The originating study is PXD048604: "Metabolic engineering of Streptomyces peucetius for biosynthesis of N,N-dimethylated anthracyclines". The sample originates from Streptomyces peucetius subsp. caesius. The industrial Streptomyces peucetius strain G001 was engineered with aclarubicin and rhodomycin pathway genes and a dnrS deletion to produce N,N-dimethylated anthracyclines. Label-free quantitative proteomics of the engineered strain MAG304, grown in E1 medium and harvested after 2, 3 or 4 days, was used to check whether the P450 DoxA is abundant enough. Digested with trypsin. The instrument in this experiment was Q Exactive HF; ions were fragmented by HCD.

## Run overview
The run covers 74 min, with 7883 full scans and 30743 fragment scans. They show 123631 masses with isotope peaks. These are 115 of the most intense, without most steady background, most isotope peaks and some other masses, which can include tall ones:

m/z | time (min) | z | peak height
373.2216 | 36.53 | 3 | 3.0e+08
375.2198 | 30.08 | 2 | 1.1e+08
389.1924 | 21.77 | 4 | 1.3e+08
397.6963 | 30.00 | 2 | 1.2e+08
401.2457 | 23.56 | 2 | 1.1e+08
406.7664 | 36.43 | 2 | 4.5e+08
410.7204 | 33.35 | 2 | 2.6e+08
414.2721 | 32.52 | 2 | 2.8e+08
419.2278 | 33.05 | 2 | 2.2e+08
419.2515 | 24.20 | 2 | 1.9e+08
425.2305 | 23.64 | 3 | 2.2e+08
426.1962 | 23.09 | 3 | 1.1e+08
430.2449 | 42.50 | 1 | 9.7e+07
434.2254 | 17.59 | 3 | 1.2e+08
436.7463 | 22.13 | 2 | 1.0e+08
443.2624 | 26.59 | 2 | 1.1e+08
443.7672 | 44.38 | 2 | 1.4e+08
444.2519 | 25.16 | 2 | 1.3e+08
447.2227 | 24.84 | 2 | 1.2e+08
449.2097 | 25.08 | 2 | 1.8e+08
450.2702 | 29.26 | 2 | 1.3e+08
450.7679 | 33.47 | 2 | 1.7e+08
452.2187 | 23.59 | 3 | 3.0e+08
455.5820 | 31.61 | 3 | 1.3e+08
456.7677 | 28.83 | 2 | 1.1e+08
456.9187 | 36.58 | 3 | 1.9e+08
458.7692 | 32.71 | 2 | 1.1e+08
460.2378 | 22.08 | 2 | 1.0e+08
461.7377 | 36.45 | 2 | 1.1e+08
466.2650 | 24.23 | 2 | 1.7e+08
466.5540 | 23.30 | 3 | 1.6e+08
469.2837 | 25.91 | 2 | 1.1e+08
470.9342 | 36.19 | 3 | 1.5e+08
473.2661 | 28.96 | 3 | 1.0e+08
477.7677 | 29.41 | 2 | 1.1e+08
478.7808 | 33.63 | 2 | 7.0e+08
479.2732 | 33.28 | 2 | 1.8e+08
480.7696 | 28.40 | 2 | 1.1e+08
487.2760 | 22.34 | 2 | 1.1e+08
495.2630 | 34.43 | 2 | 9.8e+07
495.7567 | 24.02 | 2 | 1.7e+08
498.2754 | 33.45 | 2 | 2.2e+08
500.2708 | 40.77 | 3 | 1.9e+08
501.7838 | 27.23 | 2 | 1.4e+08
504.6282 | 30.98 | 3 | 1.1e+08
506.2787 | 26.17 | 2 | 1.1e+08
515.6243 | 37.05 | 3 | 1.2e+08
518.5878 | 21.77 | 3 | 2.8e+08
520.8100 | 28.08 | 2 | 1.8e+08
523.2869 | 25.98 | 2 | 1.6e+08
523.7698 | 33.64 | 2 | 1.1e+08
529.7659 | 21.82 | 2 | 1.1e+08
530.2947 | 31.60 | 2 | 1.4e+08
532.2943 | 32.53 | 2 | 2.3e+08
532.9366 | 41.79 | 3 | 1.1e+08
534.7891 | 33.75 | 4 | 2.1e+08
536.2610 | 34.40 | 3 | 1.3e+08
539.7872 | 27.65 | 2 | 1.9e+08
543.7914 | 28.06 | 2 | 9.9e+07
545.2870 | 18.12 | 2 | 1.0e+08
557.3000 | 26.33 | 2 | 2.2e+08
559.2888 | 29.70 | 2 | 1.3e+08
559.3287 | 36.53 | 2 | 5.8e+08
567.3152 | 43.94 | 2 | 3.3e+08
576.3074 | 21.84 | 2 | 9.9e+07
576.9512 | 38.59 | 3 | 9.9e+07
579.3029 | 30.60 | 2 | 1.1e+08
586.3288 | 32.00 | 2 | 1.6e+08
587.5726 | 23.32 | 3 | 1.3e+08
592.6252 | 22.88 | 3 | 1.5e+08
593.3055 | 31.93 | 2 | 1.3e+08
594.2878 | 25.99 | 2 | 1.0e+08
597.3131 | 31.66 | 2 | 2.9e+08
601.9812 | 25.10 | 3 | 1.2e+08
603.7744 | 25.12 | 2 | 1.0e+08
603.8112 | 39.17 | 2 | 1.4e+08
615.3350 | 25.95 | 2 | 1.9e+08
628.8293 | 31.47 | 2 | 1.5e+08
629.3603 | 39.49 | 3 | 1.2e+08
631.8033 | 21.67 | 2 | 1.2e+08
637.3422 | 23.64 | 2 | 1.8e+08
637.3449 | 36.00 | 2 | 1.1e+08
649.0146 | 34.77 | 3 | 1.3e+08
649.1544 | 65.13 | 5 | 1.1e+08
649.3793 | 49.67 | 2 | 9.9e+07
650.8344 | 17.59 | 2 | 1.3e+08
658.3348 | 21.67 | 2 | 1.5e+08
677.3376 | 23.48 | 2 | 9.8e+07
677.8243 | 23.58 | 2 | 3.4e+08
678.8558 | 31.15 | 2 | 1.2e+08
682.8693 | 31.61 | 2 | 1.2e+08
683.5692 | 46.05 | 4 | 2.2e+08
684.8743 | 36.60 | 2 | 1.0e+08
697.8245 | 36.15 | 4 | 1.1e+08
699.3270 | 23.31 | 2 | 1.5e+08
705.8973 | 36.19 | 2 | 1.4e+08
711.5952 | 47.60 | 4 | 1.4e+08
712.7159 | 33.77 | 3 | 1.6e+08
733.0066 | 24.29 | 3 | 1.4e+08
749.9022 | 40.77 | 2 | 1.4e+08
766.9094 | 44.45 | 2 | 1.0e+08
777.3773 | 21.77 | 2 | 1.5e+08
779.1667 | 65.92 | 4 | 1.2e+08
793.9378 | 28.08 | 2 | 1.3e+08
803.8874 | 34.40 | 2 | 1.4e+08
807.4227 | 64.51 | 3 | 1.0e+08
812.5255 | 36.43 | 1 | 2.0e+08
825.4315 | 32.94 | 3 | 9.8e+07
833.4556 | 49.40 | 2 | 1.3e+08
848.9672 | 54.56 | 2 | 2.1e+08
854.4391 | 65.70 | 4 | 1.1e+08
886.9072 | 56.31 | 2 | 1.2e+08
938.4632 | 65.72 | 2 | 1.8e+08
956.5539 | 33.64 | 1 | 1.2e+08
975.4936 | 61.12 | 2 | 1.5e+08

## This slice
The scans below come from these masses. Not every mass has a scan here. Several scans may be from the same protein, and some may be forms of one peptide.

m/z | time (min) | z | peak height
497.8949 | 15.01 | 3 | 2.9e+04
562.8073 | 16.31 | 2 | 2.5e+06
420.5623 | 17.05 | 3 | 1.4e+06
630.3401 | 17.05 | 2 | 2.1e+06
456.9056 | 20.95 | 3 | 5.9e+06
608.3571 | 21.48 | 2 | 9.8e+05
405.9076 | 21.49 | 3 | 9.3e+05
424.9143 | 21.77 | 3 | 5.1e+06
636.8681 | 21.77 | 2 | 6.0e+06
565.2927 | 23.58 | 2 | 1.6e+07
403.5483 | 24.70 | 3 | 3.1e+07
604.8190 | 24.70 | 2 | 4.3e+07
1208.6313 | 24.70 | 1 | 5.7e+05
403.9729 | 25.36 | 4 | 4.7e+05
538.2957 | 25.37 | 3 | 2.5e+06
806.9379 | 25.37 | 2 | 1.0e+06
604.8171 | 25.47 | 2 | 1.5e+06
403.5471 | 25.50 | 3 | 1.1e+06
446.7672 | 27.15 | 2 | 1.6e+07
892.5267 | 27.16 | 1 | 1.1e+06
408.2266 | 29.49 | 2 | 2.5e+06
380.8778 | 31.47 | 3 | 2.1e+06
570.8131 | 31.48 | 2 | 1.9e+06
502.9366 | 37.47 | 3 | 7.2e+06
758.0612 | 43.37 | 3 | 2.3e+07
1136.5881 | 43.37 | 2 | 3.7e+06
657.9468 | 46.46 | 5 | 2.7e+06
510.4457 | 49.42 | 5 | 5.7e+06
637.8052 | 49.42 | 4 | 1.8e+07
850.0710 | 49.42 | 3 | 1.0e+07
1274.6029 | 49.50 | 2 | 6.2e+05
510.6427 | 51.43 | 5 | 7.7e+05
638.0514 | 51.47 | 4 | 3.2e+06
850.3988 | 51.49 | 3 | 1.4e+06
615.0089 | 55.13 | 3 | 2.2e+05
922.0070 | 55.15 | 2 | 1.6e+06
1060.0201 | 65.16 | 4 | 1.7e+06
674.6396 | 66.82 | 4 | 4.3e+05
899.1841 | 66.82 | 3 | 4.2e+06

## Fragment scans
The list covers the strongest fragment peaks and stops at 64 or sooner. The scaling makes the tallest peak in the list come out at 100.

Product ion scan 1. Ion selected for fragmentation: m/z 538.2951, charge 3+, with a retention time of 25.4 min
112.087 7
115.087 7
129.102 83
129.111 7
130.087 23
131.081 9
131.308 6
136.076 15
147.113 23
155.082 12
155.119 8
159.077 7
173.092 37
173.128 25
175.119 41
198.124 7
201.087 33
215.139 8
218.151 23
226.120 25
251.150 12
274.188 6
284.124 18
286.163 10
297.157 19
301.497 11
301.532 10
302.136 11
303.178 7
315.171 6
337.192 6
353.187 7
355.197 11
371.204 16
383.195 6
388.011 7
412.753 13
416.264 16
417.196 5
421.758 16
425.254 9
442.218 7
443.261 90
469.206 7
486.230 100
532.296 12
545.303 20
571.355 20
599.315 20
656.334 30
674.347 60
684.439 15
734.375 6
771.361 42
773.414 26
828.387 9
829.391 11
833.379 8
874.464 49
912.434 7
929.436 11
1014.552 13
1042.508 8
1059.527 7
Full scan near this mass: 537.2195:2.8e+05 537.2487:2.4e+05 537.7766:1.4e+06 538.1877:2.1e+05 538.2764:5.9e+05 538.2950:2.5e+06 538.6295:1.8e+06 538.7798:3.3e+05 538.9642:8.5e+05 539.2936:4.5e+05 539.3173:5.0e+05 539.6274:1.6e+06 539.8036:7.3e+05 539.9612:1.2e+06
Interpretation: RVDDIGDGTLKPQAK (prob. 99%)
Peak assignments: 112.087 imm. R-NH3, 129.102 y1-H2O, 129.111 a1, 130.087 y1-NH3, 131.081 internal GT-CO, 147.113 y1, 159.077 internal GT, 198.124 internal PQ-CO, 215.139 internal TL, 218.151 y2, 226.120 internal PQ, 297.157 internal PQA, 371.204 b3, 412.753 y8-H2O 2+, 421.758 y8 2+, 425.254 y4-H2O, 443.261 y4, 469.206 b4-NH3, 486.230 b4, 532.296 prec-H2O 3+, 571.355 y5, 599.315 b5, 656.334 b6, 684.439 y6, 771.361 b7, 828.387 b8, 929.436 b9, 1014.552 y10, 1042.508 b10
Probable second peptide in the scan: AETVEELQR, charge 2, m/z 537.78; its peaks: 175.119 y1, 201.087 b2, 302.136 b3, 303.178 y2, 416.264 y3, 545.303 y4, 674.347 y5, 773.414 y6, 874.464 y7

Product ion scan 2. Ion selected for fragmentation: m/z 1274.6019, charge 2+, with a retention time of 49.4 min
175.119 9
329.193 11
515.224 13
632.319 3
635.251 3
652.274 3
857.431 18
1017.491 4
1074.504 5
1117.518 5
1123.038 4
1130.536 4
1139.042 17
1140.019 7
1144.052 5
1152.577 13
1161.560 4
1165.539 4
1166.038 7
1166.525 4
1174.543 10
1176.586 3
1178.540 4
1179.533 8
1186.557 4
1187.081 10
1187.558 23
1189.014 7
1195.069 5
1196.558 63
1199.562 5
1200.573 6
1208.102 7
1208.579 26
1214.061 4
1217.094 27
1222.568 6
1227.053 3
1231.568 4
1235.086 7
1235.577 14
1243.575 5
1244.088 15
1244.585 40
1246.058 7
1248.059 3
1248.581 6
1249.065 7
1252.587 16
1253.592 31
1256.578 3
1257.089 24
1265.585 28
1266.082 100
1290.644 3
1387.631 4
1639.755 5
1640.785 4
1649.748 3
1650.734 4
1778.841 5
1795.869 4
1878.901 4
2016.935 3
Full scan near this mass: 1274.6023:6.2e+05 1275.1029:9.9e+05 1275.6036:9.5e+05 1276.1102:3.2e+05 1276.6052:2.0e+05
Interpretation: DEGGRHTPFFNNYRPQFYFR (prob. 99%)
Peak assignments: 175.119 y1, 515.224 b5, 632.319 y4, 635.251 b6-NH3, 652.274 b6, 857.431 y6, 1017.491 y15 2+, 1144.052 y18-NH3 2+, 1152.577 y18 2+, 1176.586 y8, 1178.540 b19-H2O 2+, 1187.558 b19 2+, 1208.102 y19-H2O 2+, 1208.579 y19-NH3 2+, 1217.094 y19 2+, 1265.585 prec-H2O 2+, 1266.082 prec-NH3 2+, 1290.644 y9, 1387.631 y10-NH3, 1778.841 y13-NH3, 1795.869 y13, 1878.901 y14-H2O, 2016.935 y15-NH3

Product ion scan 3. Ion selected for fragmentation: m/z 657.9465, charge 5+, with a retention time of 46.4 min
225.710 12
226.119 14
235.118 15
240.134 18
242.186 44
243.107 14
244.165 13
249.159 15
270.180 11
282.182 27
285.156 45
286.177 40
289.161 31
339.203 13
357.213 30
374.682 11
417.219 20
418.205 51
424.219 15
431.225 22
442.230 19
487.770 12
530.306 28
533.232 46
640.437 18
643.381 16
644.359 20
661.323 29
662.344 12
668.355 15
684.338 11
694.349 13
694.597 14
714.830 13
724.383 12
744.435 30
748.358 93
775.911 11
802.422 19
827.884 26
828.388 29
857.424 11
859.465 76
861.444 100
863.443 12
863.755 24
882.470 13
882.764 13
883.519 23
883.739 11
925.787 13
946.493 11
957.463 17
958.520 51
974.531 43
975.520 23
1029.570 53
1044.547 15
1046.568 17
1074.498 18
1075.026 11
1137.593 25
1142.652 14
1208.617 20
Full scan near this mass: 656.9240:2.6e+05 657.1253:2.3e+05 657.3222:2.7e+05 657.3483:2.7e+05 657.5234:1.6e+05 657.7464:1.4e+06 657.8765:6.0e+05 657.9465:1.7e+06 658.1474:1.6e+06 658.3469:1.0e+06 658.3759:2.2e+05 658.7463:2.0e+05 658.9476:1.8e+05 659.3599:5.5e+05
Interpretation: GQVIIK(+58.01)PGSVTPHTEFEAQAYILSKDEGGR (prob. 60%)
Peak assignments: 285.156 b3, 289.161 y3, 374.682 y7 2+, 418.205 y4, 431.225 y8 2+, 442.230 internal PGSVT, 487.770 y9 2+, 533.232 y5, 661.323 y6, 684.338 y18 3+, 748.358 y7, 861.444 y8, 863.755 y24 3+, 925.787 y25 3+, 957.463 y17 2+, 974.531 y9, 1137.593 y10, 1208.617 y11

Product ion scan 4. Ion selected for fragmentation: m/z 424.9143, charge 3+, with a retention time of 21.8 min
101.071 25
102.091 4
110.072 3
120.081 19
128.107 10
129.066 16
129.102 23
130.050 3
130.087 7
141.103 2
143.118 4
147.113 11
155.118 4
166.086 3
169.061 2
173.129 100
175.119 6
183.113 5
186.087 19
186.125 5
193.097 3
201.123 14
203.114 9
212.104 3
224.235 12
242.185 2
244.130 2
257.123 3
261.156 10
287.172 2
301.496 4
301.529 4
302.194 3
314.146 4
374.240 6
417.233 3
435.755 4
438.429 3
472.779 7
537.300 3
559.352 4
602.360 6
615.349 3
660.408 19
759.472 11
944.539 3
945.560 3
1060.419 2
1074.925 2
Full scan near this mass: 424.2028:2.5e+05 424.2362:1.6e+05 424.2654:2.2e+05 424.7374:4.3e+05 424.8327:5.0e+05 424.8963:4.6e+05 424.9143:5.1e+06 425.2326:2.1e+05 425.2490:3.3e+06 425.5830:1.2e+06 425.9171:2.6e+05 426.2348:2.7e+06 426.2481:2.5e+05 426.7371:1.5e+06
Interpretation: TVGAGQVTK(+57.02)INK (prob. 90%)
Peak assignments: 101.071 imm. Q, 129.066 internal GA, 129.102 y1-H2O, 130.087 y1-NH3, 147.113 y1, 173.129 a2, 183.113 b2-H2O, 186.087 internal GQ, 201.123 b2, 244.130 y2-NH3, 257.123 internal AGQ, 261.156 y2, 287.172 internal TK(+57.02), 314.146 internal GAGQ, 374.240 y3, 435.755 y7-NH3 2+, 472.779 y8 2+, 559.352 y4, 660.408 y5, 759.472 y6

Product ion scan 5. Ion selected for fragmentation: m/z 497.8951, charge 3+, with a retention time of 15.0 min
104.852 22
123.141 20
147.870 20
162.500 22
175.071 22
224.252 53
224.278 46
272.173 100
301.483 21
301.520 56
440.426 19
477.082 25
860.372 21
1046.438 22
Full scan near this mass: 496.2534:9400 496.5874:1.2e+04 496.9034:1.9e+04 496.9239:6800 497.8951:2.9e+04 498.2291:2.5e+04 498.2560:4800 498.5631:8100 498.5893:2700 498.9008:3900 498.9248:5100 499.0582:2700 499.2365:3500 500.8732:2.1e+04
Interpretation: SSGETTQEERDPR (prob. 60%)
Peak assignments: 175.071 b2, 272.173 y2

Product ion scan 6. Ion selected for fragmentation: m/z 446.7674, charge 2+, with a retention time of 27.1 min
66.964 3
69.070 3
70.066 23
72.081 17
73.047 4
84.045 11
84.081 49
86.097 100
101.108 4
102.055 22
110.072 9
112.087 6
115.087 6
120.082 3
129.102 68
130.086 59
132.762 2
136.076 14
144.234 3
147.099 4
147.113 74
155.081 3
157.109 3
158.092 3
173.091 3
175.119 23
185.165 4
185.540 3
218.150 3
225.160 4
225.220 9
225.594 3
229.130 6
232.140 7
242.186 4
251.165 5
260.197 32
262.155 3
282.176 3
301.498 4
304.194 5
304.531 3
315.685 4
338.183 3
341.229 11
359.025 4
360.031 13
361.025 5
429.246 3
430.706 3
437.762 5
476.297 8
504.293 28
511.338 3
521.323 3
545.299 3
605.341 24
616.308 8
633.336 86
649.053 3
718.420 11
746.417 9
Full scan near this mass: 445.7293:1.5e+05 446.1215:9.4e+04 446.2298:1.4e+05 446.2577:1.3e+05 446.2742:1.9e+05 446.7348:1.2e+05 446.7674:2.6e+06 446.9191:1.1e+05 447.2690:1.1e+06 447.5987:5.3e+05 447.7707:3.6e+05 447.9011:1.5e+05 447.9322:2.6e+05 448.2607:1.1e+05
Interpretation: RLAYEIK (prob. 90%)
Peak assignments: 84.045 imm. E-H2O, 84.081 imm. K-NH3, 86.097 imm. L/I, 101.108 imm. K, 102.055 imm. E, 112.087 imm. R-NH3, 129.102 y1-H2O, 130.086 y1-NH3, 136.076 imm. Y, 147.113 y1, 242.186 y2-H2O, 260.197 y2, 341.229 b3, 437.762 prec-H2O 2+, 476.297 a4, 504.293 b4, 605.341 a5, 616.308 b5-NH3, 633.336 b5, 718.420 y6-H2O, 746.417 b6

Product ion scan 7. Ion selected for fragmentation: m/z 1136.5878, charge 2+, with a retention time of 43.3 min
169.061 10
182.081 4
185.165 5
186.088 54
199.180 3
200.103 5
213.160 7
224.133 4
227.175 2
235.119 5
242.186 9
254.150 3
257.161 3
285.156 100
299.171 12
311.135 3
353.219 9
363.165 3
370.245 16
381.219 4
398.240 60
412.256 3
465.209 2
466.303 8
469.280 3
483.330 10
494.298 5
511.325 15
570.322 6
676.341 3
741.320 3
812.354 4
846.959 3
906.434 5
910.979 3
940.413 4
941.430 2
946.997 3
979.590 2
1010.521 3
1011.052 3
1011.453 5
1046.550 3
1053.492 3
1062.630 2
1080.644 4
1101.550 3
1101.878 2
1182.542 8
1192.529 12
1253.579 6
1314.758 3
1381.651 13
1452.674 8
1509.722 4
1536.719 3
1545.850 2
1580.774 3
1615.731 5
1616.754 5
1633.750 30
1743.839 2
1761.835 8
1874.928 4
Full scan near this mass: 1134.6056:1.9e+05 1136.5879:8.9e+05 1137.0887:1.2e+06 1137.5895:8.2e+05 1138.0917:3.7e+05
Interpretation: GQVIIKPGSVTPHTEFEAQAY (prob. 99%)
Peak assignments: 169.061 b2-NH3, 182.081 y1, 185.165 internal VI-CO, 186.088 b2, 199.180 internal II-CO, 200.103 internal AQ, 213.160 internal VI, 227.175 internal II, 235.119 internal PH, 242.186 internal IK, 257.161 a3, 285.156 b3, 363.165 y3-H2O, 370.245 a4, 398.240 b4, 465.209 internal PHTE, 483.330 a5, 494.298 b5-NH3, 511.325 b5, 741.320 internal PHTEFE, 910.979 b17 2+, 940.413 y8-H2O, 979.590 b10, 1010.521 b19 2+, 1062.630 b11-H2O, 1080.644 b11, 1192.529 y10, 1314.758 b13, 1615.731 y15-H2O, 1633.750 y15, 1743.839 y16-H2O, 1761.835 y16, 1874.928 y17

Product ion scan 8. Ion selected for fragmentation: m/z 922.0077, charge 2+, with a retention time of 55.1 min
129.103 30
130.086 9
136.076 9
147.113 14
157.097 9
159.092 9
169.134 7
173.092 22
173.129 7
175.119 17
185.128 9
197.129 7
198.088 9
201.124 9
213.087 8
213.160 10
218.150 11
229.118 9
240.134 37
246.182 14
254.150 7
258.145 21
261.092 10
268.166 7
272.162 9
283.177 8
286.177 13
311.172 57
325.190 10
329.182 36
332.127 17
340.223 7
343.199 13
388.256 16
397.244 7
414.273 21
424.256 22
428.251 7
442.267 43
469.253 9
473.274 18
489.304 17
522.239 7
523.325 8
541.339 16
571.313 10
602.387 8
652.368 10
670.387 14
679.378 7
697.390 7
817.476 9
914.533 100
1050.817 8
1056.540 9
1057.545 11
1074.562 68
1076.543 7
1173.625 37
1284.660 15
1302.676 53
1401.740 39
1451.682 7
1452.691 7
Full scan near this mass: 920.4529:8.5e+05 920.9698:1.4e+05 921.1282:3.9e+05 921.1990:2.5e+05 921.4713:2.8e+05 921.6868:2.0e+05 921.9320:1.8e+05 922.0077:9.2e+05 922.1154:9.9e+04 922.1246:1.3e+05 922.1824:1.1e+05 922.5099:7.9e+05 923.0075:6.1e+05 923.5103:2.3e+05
Interpretation: GVTALVEVC(+57.02)PGGTLTGLAK (prob. 99%)
Peak assignments: 129.103 a2, 130.086 y1-NH3, 147.113 y1, 157.097 b2, 173.092 internal TA, 185.128 internal AL, 201.124 y2-NH3, 213.160 internal LV, 218.150 y2, 229.118 internal VE, 240.134 b3-H2O, 254.150 internal VTA-H2O, 258.145 b3, 268.166 internal TAL-H2O, 272.162 internal VTA, 286.177 internal TAL, 311.172 b4-H2O, 329.182 b4, 343.199 internal TGLA, 388.256 y4, 414.273 a5, 424.256 b5-H2O, 442.267 b5, 489.304 y5, 523.325 b6-H2O, 541.339 b6, 602.387 y6, 652.368 b7-H2O, 817.476 y9, 914.533 y10, 1057.545 y11-NH3, 1074.562 y11, 1173.625 y12, 1284.660 y13-H2O, 1302.676 y13, 1401.740 y14

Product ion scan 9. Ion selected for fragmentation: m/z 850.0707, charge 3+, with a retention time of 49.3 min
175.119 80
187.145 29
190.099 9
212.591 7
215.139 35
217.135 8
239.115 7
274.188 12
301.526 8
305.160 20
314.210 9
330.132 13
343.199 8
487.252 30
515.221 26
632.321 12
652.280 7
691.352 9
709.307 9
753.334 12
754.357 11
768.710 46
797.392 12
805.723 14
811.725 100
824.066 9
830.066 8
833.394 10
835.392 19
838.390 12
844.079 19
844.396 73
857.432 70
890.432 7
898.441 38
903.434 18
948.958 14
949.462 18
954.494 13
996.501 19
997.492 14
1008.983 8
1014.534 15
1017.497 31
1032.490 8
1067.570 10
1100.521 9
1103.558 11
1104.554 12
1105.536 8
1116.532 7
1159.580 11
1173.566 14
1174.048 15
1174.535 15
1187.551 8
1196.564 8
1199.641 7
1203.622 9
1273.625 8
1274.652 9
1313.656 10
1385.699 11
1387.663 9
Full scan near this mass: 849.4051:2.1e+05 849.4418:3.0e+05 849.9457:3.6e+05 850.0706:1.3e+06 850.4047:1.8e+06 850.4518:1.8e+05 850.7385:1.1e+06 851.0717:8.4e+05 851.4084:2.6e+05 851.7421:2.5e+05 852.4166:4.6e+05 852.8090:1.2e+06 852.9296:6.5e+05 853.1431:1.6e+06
Same neutral mass as scan 2, at another charge and at about the same time. Recurring here: scan 2's b5, b6, b19 2+, y1, y4, y6 and y15 2+.
Interpretation: DEGGRHTPFFNNYRPQFYFR (prob. 90%)
Peak assignments: 175.119 y1, 239.115 internal HT, 305.160 y2-NH3, 515.221 b5, 632.321 y4, 652.280 b6, 753.334 b7, 768.710 y18 3+, 811.725 y19 3+, 844.396 prec-NH3 3+, 857.432 y6, 898.441 y13 2+, 948.958 y14 2+, 949.462 y14 2+ iso1, 996.501 y7-NH3, 1008.983 y15-NH3 2+, 1017.497 y15 2+, 1032.490 b17 2+, 1159.580 y8-NH3, 1187.551 b19 2+, 1273.625 y9-NH3, 1387.663 y10-NH3

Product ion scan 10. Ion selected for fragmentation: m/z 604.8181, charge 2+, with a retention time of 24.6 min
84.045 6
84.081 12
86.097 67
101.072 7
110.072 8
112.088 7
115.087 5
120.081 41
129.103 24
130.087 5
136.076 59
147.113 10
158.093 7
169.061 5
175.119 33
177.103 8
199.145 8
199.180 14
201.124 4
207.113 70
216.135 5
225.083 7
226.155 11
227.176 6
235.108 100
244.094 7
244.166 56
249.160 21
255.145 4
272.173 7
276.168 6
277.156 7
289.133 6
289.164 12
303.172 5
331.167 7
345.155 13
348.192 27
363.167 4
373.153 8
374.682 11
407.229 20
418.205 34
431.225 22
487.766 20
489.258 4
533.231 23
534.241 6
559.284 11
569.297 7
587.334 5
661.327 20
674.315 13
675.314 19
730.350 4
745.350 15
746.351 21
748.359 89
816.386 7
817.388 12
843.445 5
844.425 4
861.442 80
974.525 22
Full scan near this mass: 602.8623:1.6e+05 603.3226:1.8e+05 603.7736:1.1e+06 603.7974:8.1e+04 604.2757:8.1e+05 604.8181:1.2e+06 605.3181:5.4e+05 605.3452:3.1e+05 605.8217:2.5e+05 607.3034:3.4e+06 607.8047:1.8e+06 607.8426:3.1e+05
Interpretation: AYILSKDEGGR (prob. 99%)
Peak assignments: 84.045 imm. E-H2O, 84.081 imm. K-NH3, 86.097 imm. L/I, 112.088 imm. R-NH3, 136.076 imm. Y, 158.093 y1-NH3, 175.119 y1, 199.180 internal IL-CO, 201.124 internal LS, 207.113 a2, 216.135 internal SK, 227.176 internal IL, 235.108 b2, 244.094 internal EGG, 249.160 internal YI-CO, 277.156 internal YI, 289.164 y3, 331.167 y6 2+, 348.192 b3, 374.682 y7 2+, 418.205 y4, 431.225 y8 2+, 487.766 y9 2+, 533.231 y5, 569.297 y10 2+, 661.327 y6, 730.350 y7-H2O, 748.359 y7, 861.442 y8, 974.525 y9

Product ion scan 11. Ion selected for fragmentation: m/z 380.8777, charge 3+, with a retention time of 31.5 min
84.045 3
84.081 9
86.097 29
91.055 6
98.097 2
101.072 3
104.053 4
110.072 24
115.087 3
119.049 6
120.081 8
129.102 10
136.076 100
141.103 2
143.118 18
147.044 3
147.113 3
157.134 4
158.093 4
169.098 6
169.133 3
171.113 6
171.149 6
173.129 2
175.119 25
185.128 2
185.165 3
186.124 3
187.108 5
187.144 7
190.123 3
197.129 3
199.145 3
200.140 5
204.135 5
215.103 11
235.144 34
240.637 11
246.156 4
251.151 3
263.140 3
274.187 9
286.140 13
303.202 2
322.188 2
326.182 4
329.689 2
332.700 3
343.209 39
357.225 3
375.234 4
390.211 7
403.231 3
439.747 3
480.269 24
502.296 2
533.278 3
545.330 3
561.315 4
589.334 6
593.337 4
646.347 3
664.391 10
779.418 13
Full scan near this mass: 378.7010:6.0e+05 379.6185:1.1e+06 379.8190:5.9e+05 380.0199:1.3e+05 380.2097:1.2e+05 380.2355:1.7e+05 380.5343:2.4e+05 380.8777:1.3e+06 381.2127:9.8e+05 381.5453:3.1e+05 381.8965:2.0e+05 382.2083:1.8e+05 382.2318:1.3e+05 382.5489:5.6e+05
Interpretation: YVVDALHPAR (prob. 99%)
Peak assignments: 86.097 imm. L/I, 110.072 imm. H, 136.076 imm. Y, 141.103 internal PA-CO, 157.134 internal AL-CO, 158.093 y1-NH3, 169.098 internal PA, 171.149 internal VV-CO, 175.119 y1, 185.128 internal AL, 187.108 internal VD-CO, 199.145 internal VV, 215.103 internal VD, 235.144 a2, 240.637 y4 2+, 246.156 y2, 251.151 internal LH, 263.140 b2, 286.140 internal VDA, 322.188 internal ALH, 326.182 y3-NH3, 332.700 y6 2+, 343.209 y3, 390.211 y7 2+, 439.747 y8 2+, 480.269 y4, 664.391 y6, 779.418 y7

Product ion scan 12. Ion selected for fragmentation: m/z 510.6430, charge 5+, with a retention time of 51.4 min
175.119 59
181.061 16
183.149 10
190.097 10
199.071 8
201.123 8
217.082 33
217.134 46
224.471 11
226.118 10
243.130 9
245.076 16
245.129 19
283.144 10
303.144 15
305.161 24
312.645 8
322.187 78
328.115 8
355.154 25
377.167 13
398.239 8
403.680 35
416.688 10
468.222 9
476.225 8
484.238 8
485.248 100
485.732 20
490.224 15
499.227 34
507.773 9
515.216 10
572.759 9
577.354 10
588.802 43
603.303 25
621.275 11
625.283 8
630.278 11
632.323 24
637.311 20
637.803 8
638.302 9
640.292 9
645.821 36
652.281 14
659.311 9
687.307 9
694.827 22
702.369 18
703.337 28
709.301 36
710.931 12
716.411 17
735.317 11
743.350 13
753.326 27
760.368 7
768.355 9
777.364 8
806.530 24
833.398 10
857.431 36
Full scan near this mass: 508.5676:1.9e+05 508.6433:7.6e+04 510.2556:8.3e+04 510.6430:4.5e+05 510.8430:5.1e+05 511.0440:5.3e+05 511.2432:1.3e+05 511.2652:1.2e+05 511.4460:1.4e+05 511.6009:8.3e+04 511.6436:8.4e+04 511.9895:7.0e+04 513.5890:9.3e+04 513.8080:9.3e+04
Against scan 9, the neutral mass is about 0.99 Da heavier. Recurring here: scan 9's b5, b6, b7, y1, y4 and y6.
Interpretation: DEGGRHTPFFN(+0.98)NYRPQFYFR (prob. 95%)
Peak assignments: 175.119 y1, 217.082 a2, 217.134 internal PF-CO, 226.118 internal PQ, 243.130 y3 2+, 245.076 b2, 245.129 internal PF, 305.161 y2-NH3, 322.187 y2, 377.167 b7 2+, 416.688 b8-H2O 2+, 468.222 y3-NH3, 485.248 y3, 490.224 b9-H2O 2+, 499.227 b9 2+, 515.216 b5, 572.759 b10 2+, 588.802 y8 2+, 621.275 b11-H2O 2+, 630.278 b11 2+, 632.323 y4, 637.311 y9-NH3 2+, 645.821 y9 2+, 652.281 b6, 687.307 b12 2+, 694.827 y10-NH3 2+, 703.337 y10 2+, 735.317 b7-H2O, 753.326 b7, 760.368 y5, 768.355 y11-NH3 2+, 857.431 y6

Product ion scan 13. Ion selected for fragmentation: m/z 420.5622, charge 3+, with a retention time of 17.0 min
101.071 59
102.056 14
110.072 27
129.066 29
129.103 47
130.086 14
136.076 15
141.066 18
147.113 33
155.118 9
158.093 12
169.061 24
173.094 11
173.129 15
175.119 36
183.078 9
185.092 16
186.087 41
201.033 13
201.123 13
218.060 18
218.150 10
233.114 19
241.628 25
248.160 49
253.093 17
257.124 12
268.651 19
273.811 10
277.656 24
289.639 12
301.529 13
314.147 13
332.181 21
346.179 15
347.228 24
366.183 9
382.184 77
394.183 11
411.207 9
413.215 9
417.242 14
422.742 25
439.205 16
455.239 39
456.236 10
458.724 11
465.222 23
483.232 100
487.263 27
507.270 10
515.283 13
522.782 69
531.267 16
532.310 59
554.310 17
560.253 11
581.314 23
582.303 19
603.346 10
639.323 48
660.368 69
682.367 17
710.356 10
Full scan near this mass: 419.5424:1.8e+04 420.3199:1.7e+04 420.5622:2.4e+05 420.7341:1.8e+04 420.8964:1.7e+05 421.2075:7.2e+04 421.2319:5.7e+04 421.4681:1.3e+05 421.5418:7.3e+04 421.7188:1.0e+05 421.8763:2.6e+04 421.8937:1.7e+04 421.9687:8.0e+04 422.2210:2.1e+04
Interpretation: EGGRTVGAGQVTK (prob. 99%)
Peak assignments: 101.071 imm. Q, 102.056 a1, 129.103 y1-H2O, 130.086 y1-NH3, 147.113 y1, 169.061 b2-H2O, 186.087 internal GAG, 248.160 y2, 257.124 internal AGQ, 314.147 internal GAGQ, 347.228 y3, 382.184 b4-H2O, 483.232 b5-H2O, 515.283 y5-NH3, 532.310 y5, 582.303 b6-H2O, 603.346 y6, 639.323 b7-H2O, 660.368 y7, 710.356 b8-H2O

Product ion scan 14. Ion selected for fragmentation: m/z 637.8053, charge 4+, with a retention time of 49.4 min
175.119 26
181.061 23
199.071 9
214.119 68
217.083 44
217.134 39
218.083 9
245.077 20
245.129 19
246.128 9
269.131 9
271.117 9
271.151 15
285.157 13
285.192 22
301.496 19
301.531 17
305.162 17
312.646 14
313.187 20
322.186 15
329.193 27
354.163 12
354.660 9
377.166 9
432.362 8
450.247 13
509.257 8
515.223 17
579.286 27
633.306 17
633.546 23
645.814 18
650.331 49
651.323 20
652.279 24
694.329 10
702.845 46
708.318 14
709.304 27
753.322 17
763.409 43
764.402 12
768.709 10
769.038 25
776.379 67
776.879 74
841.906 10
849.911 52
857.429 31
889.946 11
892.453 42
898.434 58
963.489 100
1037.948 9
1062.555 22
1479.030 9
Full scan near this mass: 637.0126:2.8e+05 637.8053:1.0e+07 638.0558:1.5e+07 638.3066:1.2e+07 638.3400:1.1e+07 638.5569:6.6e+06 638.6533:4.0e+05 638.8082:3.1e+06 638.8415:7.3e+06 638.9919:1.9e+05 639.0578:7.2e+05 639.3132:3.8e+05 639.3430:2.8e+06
Same neutral mass as scan 9, in a different charge state and at about the same time. Shared peaks include that scan's b5, b6, b7, y1, y6, y13 2+ and y18 3+.
Interpretation: DEGGRHTPFFNNYRPQFYFR (prob. 99%)
Peak assignments: 175.119 y1, 217.083 a2, 245.077 b2, 271.151 internal GGR, 305.162 y2-NH3, 322.186 y2, 377.166 b7 2+, 515.223 b5, 633.306 prec-H2O 4+, 633.546 prec-NH3 4+, 645.814 y9 2+, 652.279 b6, 694.329 y10-NH3 2+, 702.845 y10 2+, 753.322 b7, 768.709 y18 3+, 769.038 y18 3+ iso1, 776.379 y11 2+, 776.879 y11 2+ iso1, 849.911 y12 2+, 857.429 y6, 898.434 y13 2+
Probable second peptide in the scan: AAAVAELAEQFR, charge 2, m/z 638.34; its peaks: 214.119 b3, 313.187 b4, 450.247 y3, 579.286 y4, 763.409 y6, 892.453 y7, 963.489 y8, 1062.555 y9

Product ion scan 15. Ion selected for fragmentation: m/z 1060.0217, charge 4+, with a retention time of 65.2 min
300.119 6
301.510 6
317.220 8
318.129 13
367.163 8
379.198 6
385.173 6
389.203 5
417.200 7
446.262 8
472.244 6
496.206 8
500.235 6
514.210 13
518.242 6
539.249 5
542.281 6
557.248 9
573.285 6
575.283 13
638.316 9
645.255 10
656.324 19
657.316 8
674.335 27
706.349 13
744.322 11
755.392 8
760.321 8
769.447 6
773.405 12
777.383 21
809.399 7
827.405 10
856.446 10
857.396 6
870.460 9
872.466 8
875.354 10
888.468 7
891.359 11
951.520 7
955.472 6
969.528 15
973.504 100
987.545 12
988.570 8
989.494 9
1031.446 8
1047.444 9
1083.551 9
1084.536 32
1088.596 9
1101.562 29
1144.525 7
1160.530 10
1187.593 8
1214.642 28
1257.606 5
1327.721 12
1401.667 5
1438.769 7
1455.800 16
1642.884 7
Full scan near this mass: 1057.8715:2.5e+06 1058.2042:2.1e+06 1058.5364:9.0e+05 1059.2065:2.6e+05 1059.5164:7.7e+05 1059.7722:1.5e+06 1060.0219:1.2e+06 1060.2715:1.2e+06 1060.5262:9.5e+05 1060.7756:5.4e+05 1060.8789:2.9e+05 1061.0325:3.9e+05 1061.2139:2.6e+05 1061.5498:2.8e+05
Interpretation: TTDVTGVVTLPEGTEMVMPGDNTTM(+15.99)SVQLIQPVAMEEGLK at M+2 (prob. 55%); or TTDVTGVVTLPEGTEM(+15.99)VMPGDNTTMSVQLIQPVAMEEGLK at M+2 (prob. 15%); or TTDVTGVVTLPEGTEMVM(+15.99)PGDNTTMSVQLIQPVAMEEGLK at M+2 (prob. 15%)
The peaks do not settle the modification site.
Peak assignments under the best match: 300.119 b3-H2O, 317.220 y3, 318.129 b3, 385.173 internal PEGT, 389.203 a4, 417.200 b4, 446.262 y4, 500.235 b5-H2O, 518.242 b5, 542.281 y10-H2O 2+, 557.248 b6-H2O, 645.255 internal PEGTEM, 656.324 b7-H2O, 674.335 b7, 706.349 y6, 755.392 b8-H2O, 773.405 b8, 777.383 y7, 856.446 b9-H2O, 969.528 b10-H2O, 973.504 y9, 987.545 b10, 1083.551 y10-H2O, 1084.536 y10-NH3, 1101.562 y10, 1187.593 y22 2+, 1214.642 y11, 1327.721 y12, 1438.769 y13-NH3, 1455.800 y13

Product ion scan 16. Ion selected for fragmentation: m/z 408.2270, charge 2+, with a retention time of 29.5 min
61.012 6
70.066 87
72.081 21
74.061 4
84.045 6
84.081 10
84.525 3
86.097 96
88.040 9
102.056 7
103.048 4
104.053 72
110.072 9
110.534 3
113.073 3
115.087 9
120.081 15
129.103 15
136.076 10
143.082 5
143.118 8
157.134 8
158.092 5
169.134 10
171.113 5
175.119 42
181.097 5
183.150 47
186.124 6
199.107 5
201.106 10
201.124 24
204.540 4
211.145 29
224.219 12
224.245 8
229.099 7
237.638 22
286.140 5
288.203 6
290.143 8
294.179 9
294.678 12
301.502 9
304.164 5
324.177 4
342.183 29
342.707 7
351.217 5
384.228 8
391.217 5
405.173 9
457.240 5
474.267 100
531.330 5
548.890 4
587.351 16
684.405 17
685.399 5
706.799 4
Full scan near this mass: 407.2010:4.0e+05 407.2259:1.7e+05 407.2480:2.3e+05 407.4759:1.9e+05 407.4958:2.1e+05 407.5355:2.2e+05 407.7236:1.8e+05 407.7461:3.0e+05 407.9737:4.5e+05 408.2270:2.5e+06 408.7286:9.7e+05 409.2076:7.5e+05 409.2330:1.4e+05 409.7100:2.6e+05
Interpretation: MPLPTTR (prob. 75%)
Peak assignments: 70.066 imm. P, 74.061 imm. T, 86.097 imm. L/I, 104.053 imm. M, 158.092 y1-NH3, 171.113 internal PT-CO, 175.119 y1, 181.097 internal PT-H2O, 183.150 internal PL-CO, 199.107 internal PT, 201.106 a2, 211.145 internal PL, 229.099 b2, 237.638 y4 2+, 294.179 y5 2+, 324.177 b3-H2O, 342.183 b3, 342.707 y6 2+, 457.240 y4-NH3, 474.267 y4, 587.351 y5, 684.405 y6

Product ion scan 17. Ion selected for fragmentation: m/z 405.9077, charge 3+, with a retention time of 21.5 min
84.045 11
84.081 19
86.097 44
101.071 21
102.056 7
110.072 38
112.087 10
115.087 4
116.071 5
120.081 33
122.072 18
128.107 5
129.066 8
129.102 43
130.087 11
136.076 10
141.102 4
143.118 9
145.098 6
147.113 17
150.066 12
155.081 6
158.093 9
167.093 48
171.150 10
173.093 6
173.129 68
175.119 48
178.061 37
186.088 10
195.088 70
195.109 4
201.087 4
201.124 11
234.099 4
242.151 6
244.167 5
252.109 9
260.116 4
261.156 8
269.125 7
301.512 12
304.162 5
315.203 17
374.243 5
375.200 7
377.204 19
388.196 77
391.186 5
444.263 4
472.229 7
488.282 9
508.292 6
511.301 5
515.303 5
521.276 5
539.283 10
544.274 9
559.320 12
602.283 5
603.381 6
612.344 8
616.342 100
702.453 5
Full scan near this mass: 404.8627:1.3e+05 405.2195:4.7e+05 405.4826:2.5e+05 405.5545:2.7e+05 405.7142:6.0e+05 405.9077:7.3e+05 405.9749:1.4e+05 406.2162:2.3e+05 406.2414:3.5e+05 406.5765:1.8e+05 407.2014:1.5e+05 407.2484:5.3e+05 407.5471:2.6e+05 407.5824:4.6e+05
Relative to scan 4, the neutral mass is about 57.02 Da lighter. Shared peaks include that scan's b2, y1, y2 and y3. Moved by the same mass, divided by the ion's charge: scan 4's y5 to 603.381, y6 to 702.453, y8 2+ to 444.263.
Interpretation: TVGAGQVTKINK (prob. 99%)
Peak assignments: 84.045 imm. Q-NH3, 84.081 imm. K-NH3, 86.097 imm. L/I, 101.071 imm. Q, 129.102 y1-H2O, 130.087 y1-NH3, 147.113 y1, 173.129 a2, 201.124 b2, 261.156 y2, 374.243 y3, 444.263 y8 2+, 508.292 y10 2+, 603.381 y5, 702.453 y6

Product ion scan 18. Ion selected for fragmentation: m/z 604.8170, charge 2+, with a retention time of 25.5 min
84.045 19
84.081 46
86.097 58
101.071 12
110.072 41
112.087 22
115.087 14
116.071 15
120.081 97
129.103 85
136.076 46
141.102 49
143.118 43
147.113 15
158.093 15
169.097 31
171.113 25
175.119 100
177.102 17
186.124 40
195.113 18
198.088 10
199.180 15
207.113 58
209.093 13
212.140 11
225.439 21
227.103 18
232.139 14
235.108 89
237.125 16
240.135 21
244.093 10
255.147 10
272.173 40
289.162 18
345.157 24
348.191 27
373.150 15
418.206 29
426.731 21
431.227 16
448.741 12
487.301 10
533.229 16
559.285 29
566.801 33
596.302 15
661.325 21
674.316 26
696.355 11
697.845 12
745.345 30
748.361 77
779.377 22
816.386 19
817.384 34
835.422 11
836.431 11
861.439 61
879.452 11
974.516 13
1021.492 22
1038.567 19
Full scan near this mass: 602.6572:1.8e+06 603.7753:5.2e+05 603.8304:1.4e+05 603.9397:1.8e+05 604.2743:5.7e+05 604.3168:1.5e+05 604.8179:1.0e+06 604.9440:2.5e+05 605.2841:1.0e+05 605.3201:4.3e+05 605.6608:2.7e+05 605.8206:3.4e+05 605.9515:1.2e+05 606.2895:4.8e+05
Same precursor as scan 10. Recurring here: scan 10's y3, y4, y5, y6, y7, y8, y8 2+ and y9.
Interpretation: AYILSKDEGGR (prob. 99%)
Peak assignments: 84.045 imm. E-H2O, 84.081 imm. K-NH3, 86.097 imm. L/I, 112.087 imm. R-NH3, 136.076 imm. Y, 158.093 y1-NH3, 175.119 y1, 207.113 a2, 232.139 y2, 235.108 b2, 244.093 internal EGG, 289.162 y3, 348.191 b3, 418.206 y4, 431.227 y8 2+, 533.229 y5, 596.302 prec-NH3 2+, 661.325 y6, 748.361 y7, 861.439 y8, 974.516 y9

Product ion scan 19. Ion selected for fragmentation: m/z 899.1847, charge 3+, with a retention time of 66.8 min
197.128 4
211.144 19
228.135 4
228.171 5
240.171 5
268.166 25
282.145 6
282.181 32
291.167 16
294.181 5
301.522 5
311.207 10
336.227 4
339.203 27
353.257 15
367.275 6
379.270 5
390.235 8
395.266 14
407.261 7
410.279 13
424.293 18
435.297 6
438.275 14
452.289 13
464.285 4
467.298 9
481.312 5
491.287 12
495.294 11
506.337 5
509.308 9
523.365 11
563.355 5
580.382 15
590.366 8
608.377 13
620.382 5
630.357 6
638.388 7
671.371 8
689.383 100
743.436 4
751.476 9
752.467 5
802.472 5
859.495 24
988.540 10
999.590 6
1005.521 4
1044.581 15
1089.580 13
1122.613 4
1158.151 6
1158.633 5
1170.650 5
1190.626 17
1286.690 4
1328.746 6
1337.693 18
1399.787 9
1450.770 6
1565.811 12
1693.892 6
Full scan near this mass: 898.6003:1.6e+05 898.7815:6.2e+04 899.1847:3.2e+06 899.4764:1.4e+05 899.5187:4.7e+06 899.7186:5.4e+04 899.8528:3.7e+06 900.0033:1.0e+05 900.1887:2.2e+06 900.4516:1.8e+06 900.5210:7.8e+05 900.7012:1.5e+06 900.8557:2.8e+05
Interpretation: LGPLAGVPLALKDIFTTEGIPTTVGSK (prob. 99%)
Peak assignments: 197.128 internal VP, 211.144 internal PL, 228.135 internal AGV, 240.171 a3, 268.166 b3, 282.181 internal PLA, 291.167 y3, 339.203 internal GPLA, 390.235 y4, 395.266 internal PLAL, 424.293 a5, 438.275 internal PLAGV, 452.289 b5, 481.312 a6, 491.287 y5, 509.308 b6, 523.365 internal PLALK, 580.382 a7, 590.366 b7-H2O, 608.377 b7, 638.388 internal PLALKD, 671.371 y7-H2O, 689.383 y7, 802.472 y8, 859.495 y9, 988.540 y10, 1044.581 y20 2+, 1089.580 y11, 1122.613 y22 2+, 1158.151 y23 2+, 1190.626 y12, 1337.693 y13, 1450.770 y14, 1565.811 y15, 1693.892 y16

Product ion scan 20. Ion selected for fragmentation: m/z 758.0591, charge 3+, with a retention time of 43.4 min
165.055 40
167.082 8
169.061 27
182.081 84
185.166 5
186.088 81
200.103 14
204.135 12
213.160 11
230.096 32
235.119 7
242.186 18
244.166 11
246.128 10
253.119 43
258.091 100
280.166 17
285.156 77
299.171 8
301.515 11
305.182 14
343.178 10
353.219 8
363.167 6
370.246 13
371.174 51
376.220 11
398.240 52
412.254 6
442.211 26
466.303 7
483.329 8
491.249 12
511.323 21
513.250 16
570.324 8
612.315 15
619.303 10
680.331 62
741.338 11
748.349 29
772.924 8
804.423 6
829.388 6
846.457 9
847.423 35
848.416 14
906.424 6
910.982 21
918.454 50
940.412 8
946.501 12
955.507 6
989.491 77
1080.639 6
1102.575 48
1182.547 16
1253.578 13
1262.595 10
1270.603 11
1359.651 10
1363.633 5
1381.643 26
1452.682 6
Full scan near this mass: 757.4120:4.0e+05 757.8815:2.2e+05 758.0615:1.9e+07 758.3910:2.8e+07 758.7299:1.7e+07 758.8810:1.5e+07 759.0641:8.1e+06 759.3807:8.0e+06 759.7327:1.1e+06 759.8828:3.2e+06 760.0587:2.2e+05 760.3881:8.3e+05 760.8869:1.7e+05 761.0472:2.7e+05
Same neutral mass as scan 7, at another charge and at about the same time. Recurring here: that scan's b2, b3, b4, b5, b11, b17 2+ and y1.
Interpretation: GQVIIKPGSVTPHTEFEAQAY (prob. 99%)
Peak assignments: 169.061 b2-NH3, 182.081 y1, 186.088 b2, 253.119 y2, 285.156 b3, 363.167 y3-H2O, 370.246 a4, 398.240 b4, 483.329 a5, 511.323 b5, 772.924 b15 2+, 846.457 b16 2+, 910.982 b17 2+, 940.412 y8-H2O, 946.501 b18 2+, 1080.639 b11

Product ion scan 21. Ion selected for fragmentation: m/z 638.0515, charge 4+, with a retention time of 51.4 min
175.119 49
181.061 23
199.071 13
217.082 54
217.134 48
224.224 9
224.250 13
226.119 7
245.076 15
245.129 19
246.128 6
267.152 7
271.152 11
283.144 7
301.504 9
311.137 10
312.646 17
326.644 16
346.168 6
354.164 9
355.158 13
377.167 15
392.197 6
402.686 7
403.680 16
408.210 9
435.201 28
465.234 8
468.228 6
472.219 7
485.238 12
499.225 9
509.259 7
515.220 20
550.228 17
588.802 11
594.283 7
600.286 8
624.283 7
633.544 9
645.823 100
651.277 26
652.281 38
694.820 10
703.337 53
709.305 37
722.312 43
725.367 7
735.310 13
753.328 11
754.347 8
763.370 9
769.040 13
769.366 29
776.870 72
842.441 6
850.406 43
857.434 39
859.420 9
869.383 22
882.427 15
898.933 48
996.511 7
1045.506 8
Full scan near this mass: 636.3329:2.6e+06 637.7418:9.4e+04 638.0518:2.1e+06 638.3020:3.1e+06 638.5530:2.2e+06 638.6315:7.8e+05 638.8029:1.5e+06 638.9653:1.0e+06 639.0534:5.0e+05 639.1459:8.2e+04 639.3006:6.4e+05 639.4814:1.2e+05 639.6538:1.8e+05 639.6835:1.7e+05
The same neutral mass as scan 12, in a different charge state and at about the same time. The peaks in common include that scan's b7, b7 2+, b9 2+, y1, y6, y8 2+, y9 2+ and y10 2+.
Interpretation: DEGGRHTPFFN(+0.98)NYRPQFYFR (prob. 98%)
Peak assignments: 175.119 y1, 217.082 a2, 217.134 internal PF-CO, 226.119 internal PQ, 245.076 b2, 245.129 internal PF, 271.152 internal GGR, 283.144 internal FY-CO, 311.137 internal FY, 326.644 b6 2+, 377.167 b7 2+, 392.197 internal PFF, 408.210 internal GGRH, 468.228 y3-NH3, 499.225 b9 2+, 515.220 b5, 588.802 y8 2+, 624.283 a6, 633.544 prec-H2O 4+, 645.823 y9 2+, 652.281 b6, 694.820 y10-NH3 2+, 703.337 y10 2+, 753.328 b7, 769.040 y18 3+, 776.870 y11 2+, 850.406 y12 2+, 857.434 y6, 898.933 y13 2+, 996.511 y7-NH3

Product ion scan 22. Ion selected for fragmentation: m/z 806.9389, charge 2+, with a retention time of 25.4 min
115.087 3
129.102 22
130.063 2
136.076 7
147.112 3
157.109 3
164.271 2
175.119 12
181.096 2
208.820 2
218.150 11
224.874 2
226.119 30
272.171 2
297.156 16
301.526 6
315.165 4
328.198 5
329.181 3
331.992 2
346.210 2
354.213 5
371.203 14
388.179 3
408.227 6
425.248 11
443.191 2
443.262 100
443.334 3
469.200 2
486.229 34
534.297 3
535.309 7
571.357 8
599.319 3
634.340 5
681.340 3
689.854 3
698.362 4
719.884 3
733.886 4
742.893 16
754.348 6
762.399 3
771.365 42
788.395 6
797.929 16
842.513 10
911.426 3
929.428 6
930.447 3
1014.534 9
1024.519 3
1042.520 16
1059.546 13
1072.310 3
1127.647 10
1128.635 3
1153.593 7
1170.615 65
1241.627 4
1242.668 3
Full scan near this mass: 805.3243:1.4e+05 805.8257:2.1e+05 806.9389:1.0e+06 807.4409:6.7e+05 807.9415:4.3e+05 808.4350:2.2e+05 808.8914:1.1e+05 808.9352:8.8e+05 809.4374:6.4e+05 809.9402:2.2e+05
Same neutral mass as scan 1, in a different charge state and at about the same time. The peaks in common include that scan's b5, b7, b9, b10, y1, y2, y4 and y5.
Interpretation: RVDDIGDGTLKPQAK (prob. 99%)
Peak assignments: 129.102 y1-H2O, 147.112 y1, 218.150 y2, 226.119 internal PQ, 297.156 internal PQA, 328.198 y3-H2O, 329.181 y3-NH3, 346.210 y3, 354.213 internal KPQ, 371.203 b3, 443.262 y4, 469.200 b4-NH3, 486.229 b4, 571.357 y5, 599.319 b5, 634.340 b12 2+, 689.854 b13-NH3 2+, 698.362 b13 2+, 719.884 y14-H2O 2+, 733.886 b14 2+, 754.348 b7-NH3, 771.365 b7, 797.929 prec-H2O 2+, 842.513 y8, 911.426 b9-H2O, 929.428 b9, 1024.519 b10-H2O, 1042.520 b10, 1127.647 y11, 1153.593 b11-NH3, 1170.615 b11, 1242.668 y12

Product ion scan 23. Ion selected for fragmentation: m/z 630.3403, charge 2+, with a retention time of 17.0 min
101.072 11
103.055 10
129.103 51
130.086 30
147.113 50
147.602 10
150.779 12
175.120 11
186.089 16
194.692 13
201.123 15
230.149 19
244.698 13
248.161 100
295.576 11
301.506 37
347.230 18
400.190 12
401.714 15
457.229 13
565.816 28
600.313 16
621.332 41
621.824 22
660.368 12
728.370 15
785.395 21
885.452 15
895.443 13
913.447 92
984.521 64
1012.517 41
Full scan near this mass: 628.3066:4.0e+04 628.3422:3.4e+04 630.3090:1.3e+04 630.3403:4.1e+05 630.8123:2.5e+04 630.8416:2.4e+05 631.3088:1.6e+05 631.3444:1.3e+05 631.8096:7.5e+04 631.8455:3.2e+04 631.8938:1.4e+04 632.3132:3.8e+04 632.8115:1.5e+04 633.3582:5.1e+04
The same neutral mass as scan 13, in a different charge state and at about the same time. Shared peaks include that scan's y1, y2, y3 and y7.
Interpretation: EGGRTVGAGQVTK (prob. 99%)
Peak assignments: 101.072 imm. Q, 129.103 y1-H2O, 130.086 y1-NH3, 147.113 y1, 186.089 internal GQ, 201.123 internal TV, 230.149 y2-H2O, 248.161 y2, 347.230 y3, 400.190 b4, 457.229 b10 2+, 565.816 y12 2+, 600.313 b6, 621.332 prec-H2O 2+, 621.824 prec-NH3 2+, 660.368 y7, 728.370 b8, 785.395 b9, 885.452 a10, 895.443 b10-H2O, 913.447 b10, 984.521 a11, 1012.517 b11

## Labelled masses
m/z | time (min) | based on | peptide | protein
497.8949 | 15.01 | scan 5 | SSGETTQEERDPR (uncertain) | -
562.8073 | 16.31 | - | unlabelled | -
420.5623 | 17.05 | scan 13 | EGGRTVGAGQVTK | tuf
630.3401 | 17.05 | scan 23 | EGGRTVGAGQVTK | tuf
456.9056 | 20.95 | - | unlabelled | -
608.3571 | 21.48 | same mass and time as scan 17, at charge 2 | TVGAGQVTKINK | tuf
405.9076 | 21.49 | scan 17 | TVGAGQVTKINK | tuf
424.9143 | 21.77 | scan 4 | TVGAGQVTK(+57.02)INK | tuf
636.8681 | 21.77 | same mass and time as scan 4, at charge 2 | TVGAGQVTK(+57.02)INK | tuf
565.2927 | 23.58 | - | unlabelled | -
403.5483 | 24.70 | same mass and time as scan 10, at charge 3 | AYILSKDEGGR | tuf
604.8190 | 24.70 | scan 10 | AYILSKDEGGR | tuf
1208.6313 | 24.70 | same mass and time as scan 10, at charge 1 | AYILSKDEGGR | tuf
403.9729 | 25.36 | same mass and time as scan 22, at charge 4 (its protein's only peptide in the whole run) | RVDDIGDGTLKPQAK | hpnD (rests on one peptide)
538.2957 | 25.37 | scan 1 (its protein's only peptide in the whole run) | RVDDIGDGTLKPQAK | hpnD (rests on one peptide)
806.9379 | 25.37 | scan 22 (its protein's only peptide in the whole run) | RVDDIGDGTLKPQAK | hpnD (rests on one peptide)
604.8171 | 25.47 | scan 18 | AYILSKDEGGR | tuf
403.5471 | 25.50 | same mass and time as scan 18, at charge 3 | AYILSKDEGGR | tuf
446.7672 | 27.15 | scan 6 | RLAYEIK | -
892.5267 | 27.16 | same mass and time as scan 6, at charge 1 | RLAYEIK | -
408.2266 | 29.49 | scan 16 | MPLPTTR (uncertain) | -
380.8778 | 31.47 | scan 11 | YVVDALHPAR | -
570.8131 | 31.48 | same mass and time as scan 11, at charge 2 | YVVDALHPAR | -
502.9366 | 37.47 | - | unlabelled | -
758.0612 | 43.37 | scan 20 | GQVIIKPGSVTPHTEFEAQAY | tuf
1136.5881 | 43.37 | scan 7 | GQVIIKPGSVTPHTEFEAQAY | tuf
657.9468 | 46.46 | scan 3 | GQVIIK(+58.01)PGSVTPHTEFEAQAYILSKDEGGR (uncertain) | tuf, if the peptide is right
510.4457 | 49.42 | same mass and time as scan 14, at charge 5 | DEGGRHTPFFNNYRPQFYFR | tuf
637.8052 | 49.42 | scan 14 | DEGGRHTPFFNNYRPQFYFR | tuf
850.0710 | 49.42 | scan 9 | DEGGRHTPFFNNYRPQFYFR | tuf
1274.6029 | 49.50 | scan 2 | DEGGRHTPFFNNYRPQFYFR | tuf
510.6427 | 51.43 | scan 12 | DEGGRHTPFFN(+0.98)NYRPQFYFR | tuf
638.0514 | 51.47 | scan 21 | DEGGRHTPFFN(+0.98)NYRPQFYFR | tuf
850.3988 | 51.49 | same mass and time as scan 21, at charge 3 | DEGGRHTPFFN(+0.98)NYRPQFYFR | tuf
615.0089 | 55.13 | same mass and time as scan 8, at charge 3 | GVTALVEVC(+57.02)PGGTLTGLAK | -
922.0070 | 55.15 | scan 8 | GVTALVEVC(+57.02)PGGTLTGLAK | -
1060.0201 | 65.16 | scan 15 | TTDVTGVVTLPEGTEMVMPGDNTTM(+15.99)SVQLIQPVAMEEGLK at M+2 (site uncertain) | tuf
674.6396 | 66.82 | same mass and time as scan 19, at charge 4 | LGPLAGVPLALKDIFTTEGIPTTVGSK | -
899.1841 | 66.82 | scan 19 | LGPLAGVPLALKDIFTTEGIPTTVGSK | -

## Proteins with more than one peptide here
- Scans 2, 4, 7, 9, 10, 12, 13, 14, 15, 17, 18, 20, 21 and 23: 6 peptides of Elongation factor Tu (tuf, A0ABY6ICY7). These scans cover residues 293-377 and 382-397 of its 397 residues. Scan 3 may belong here too.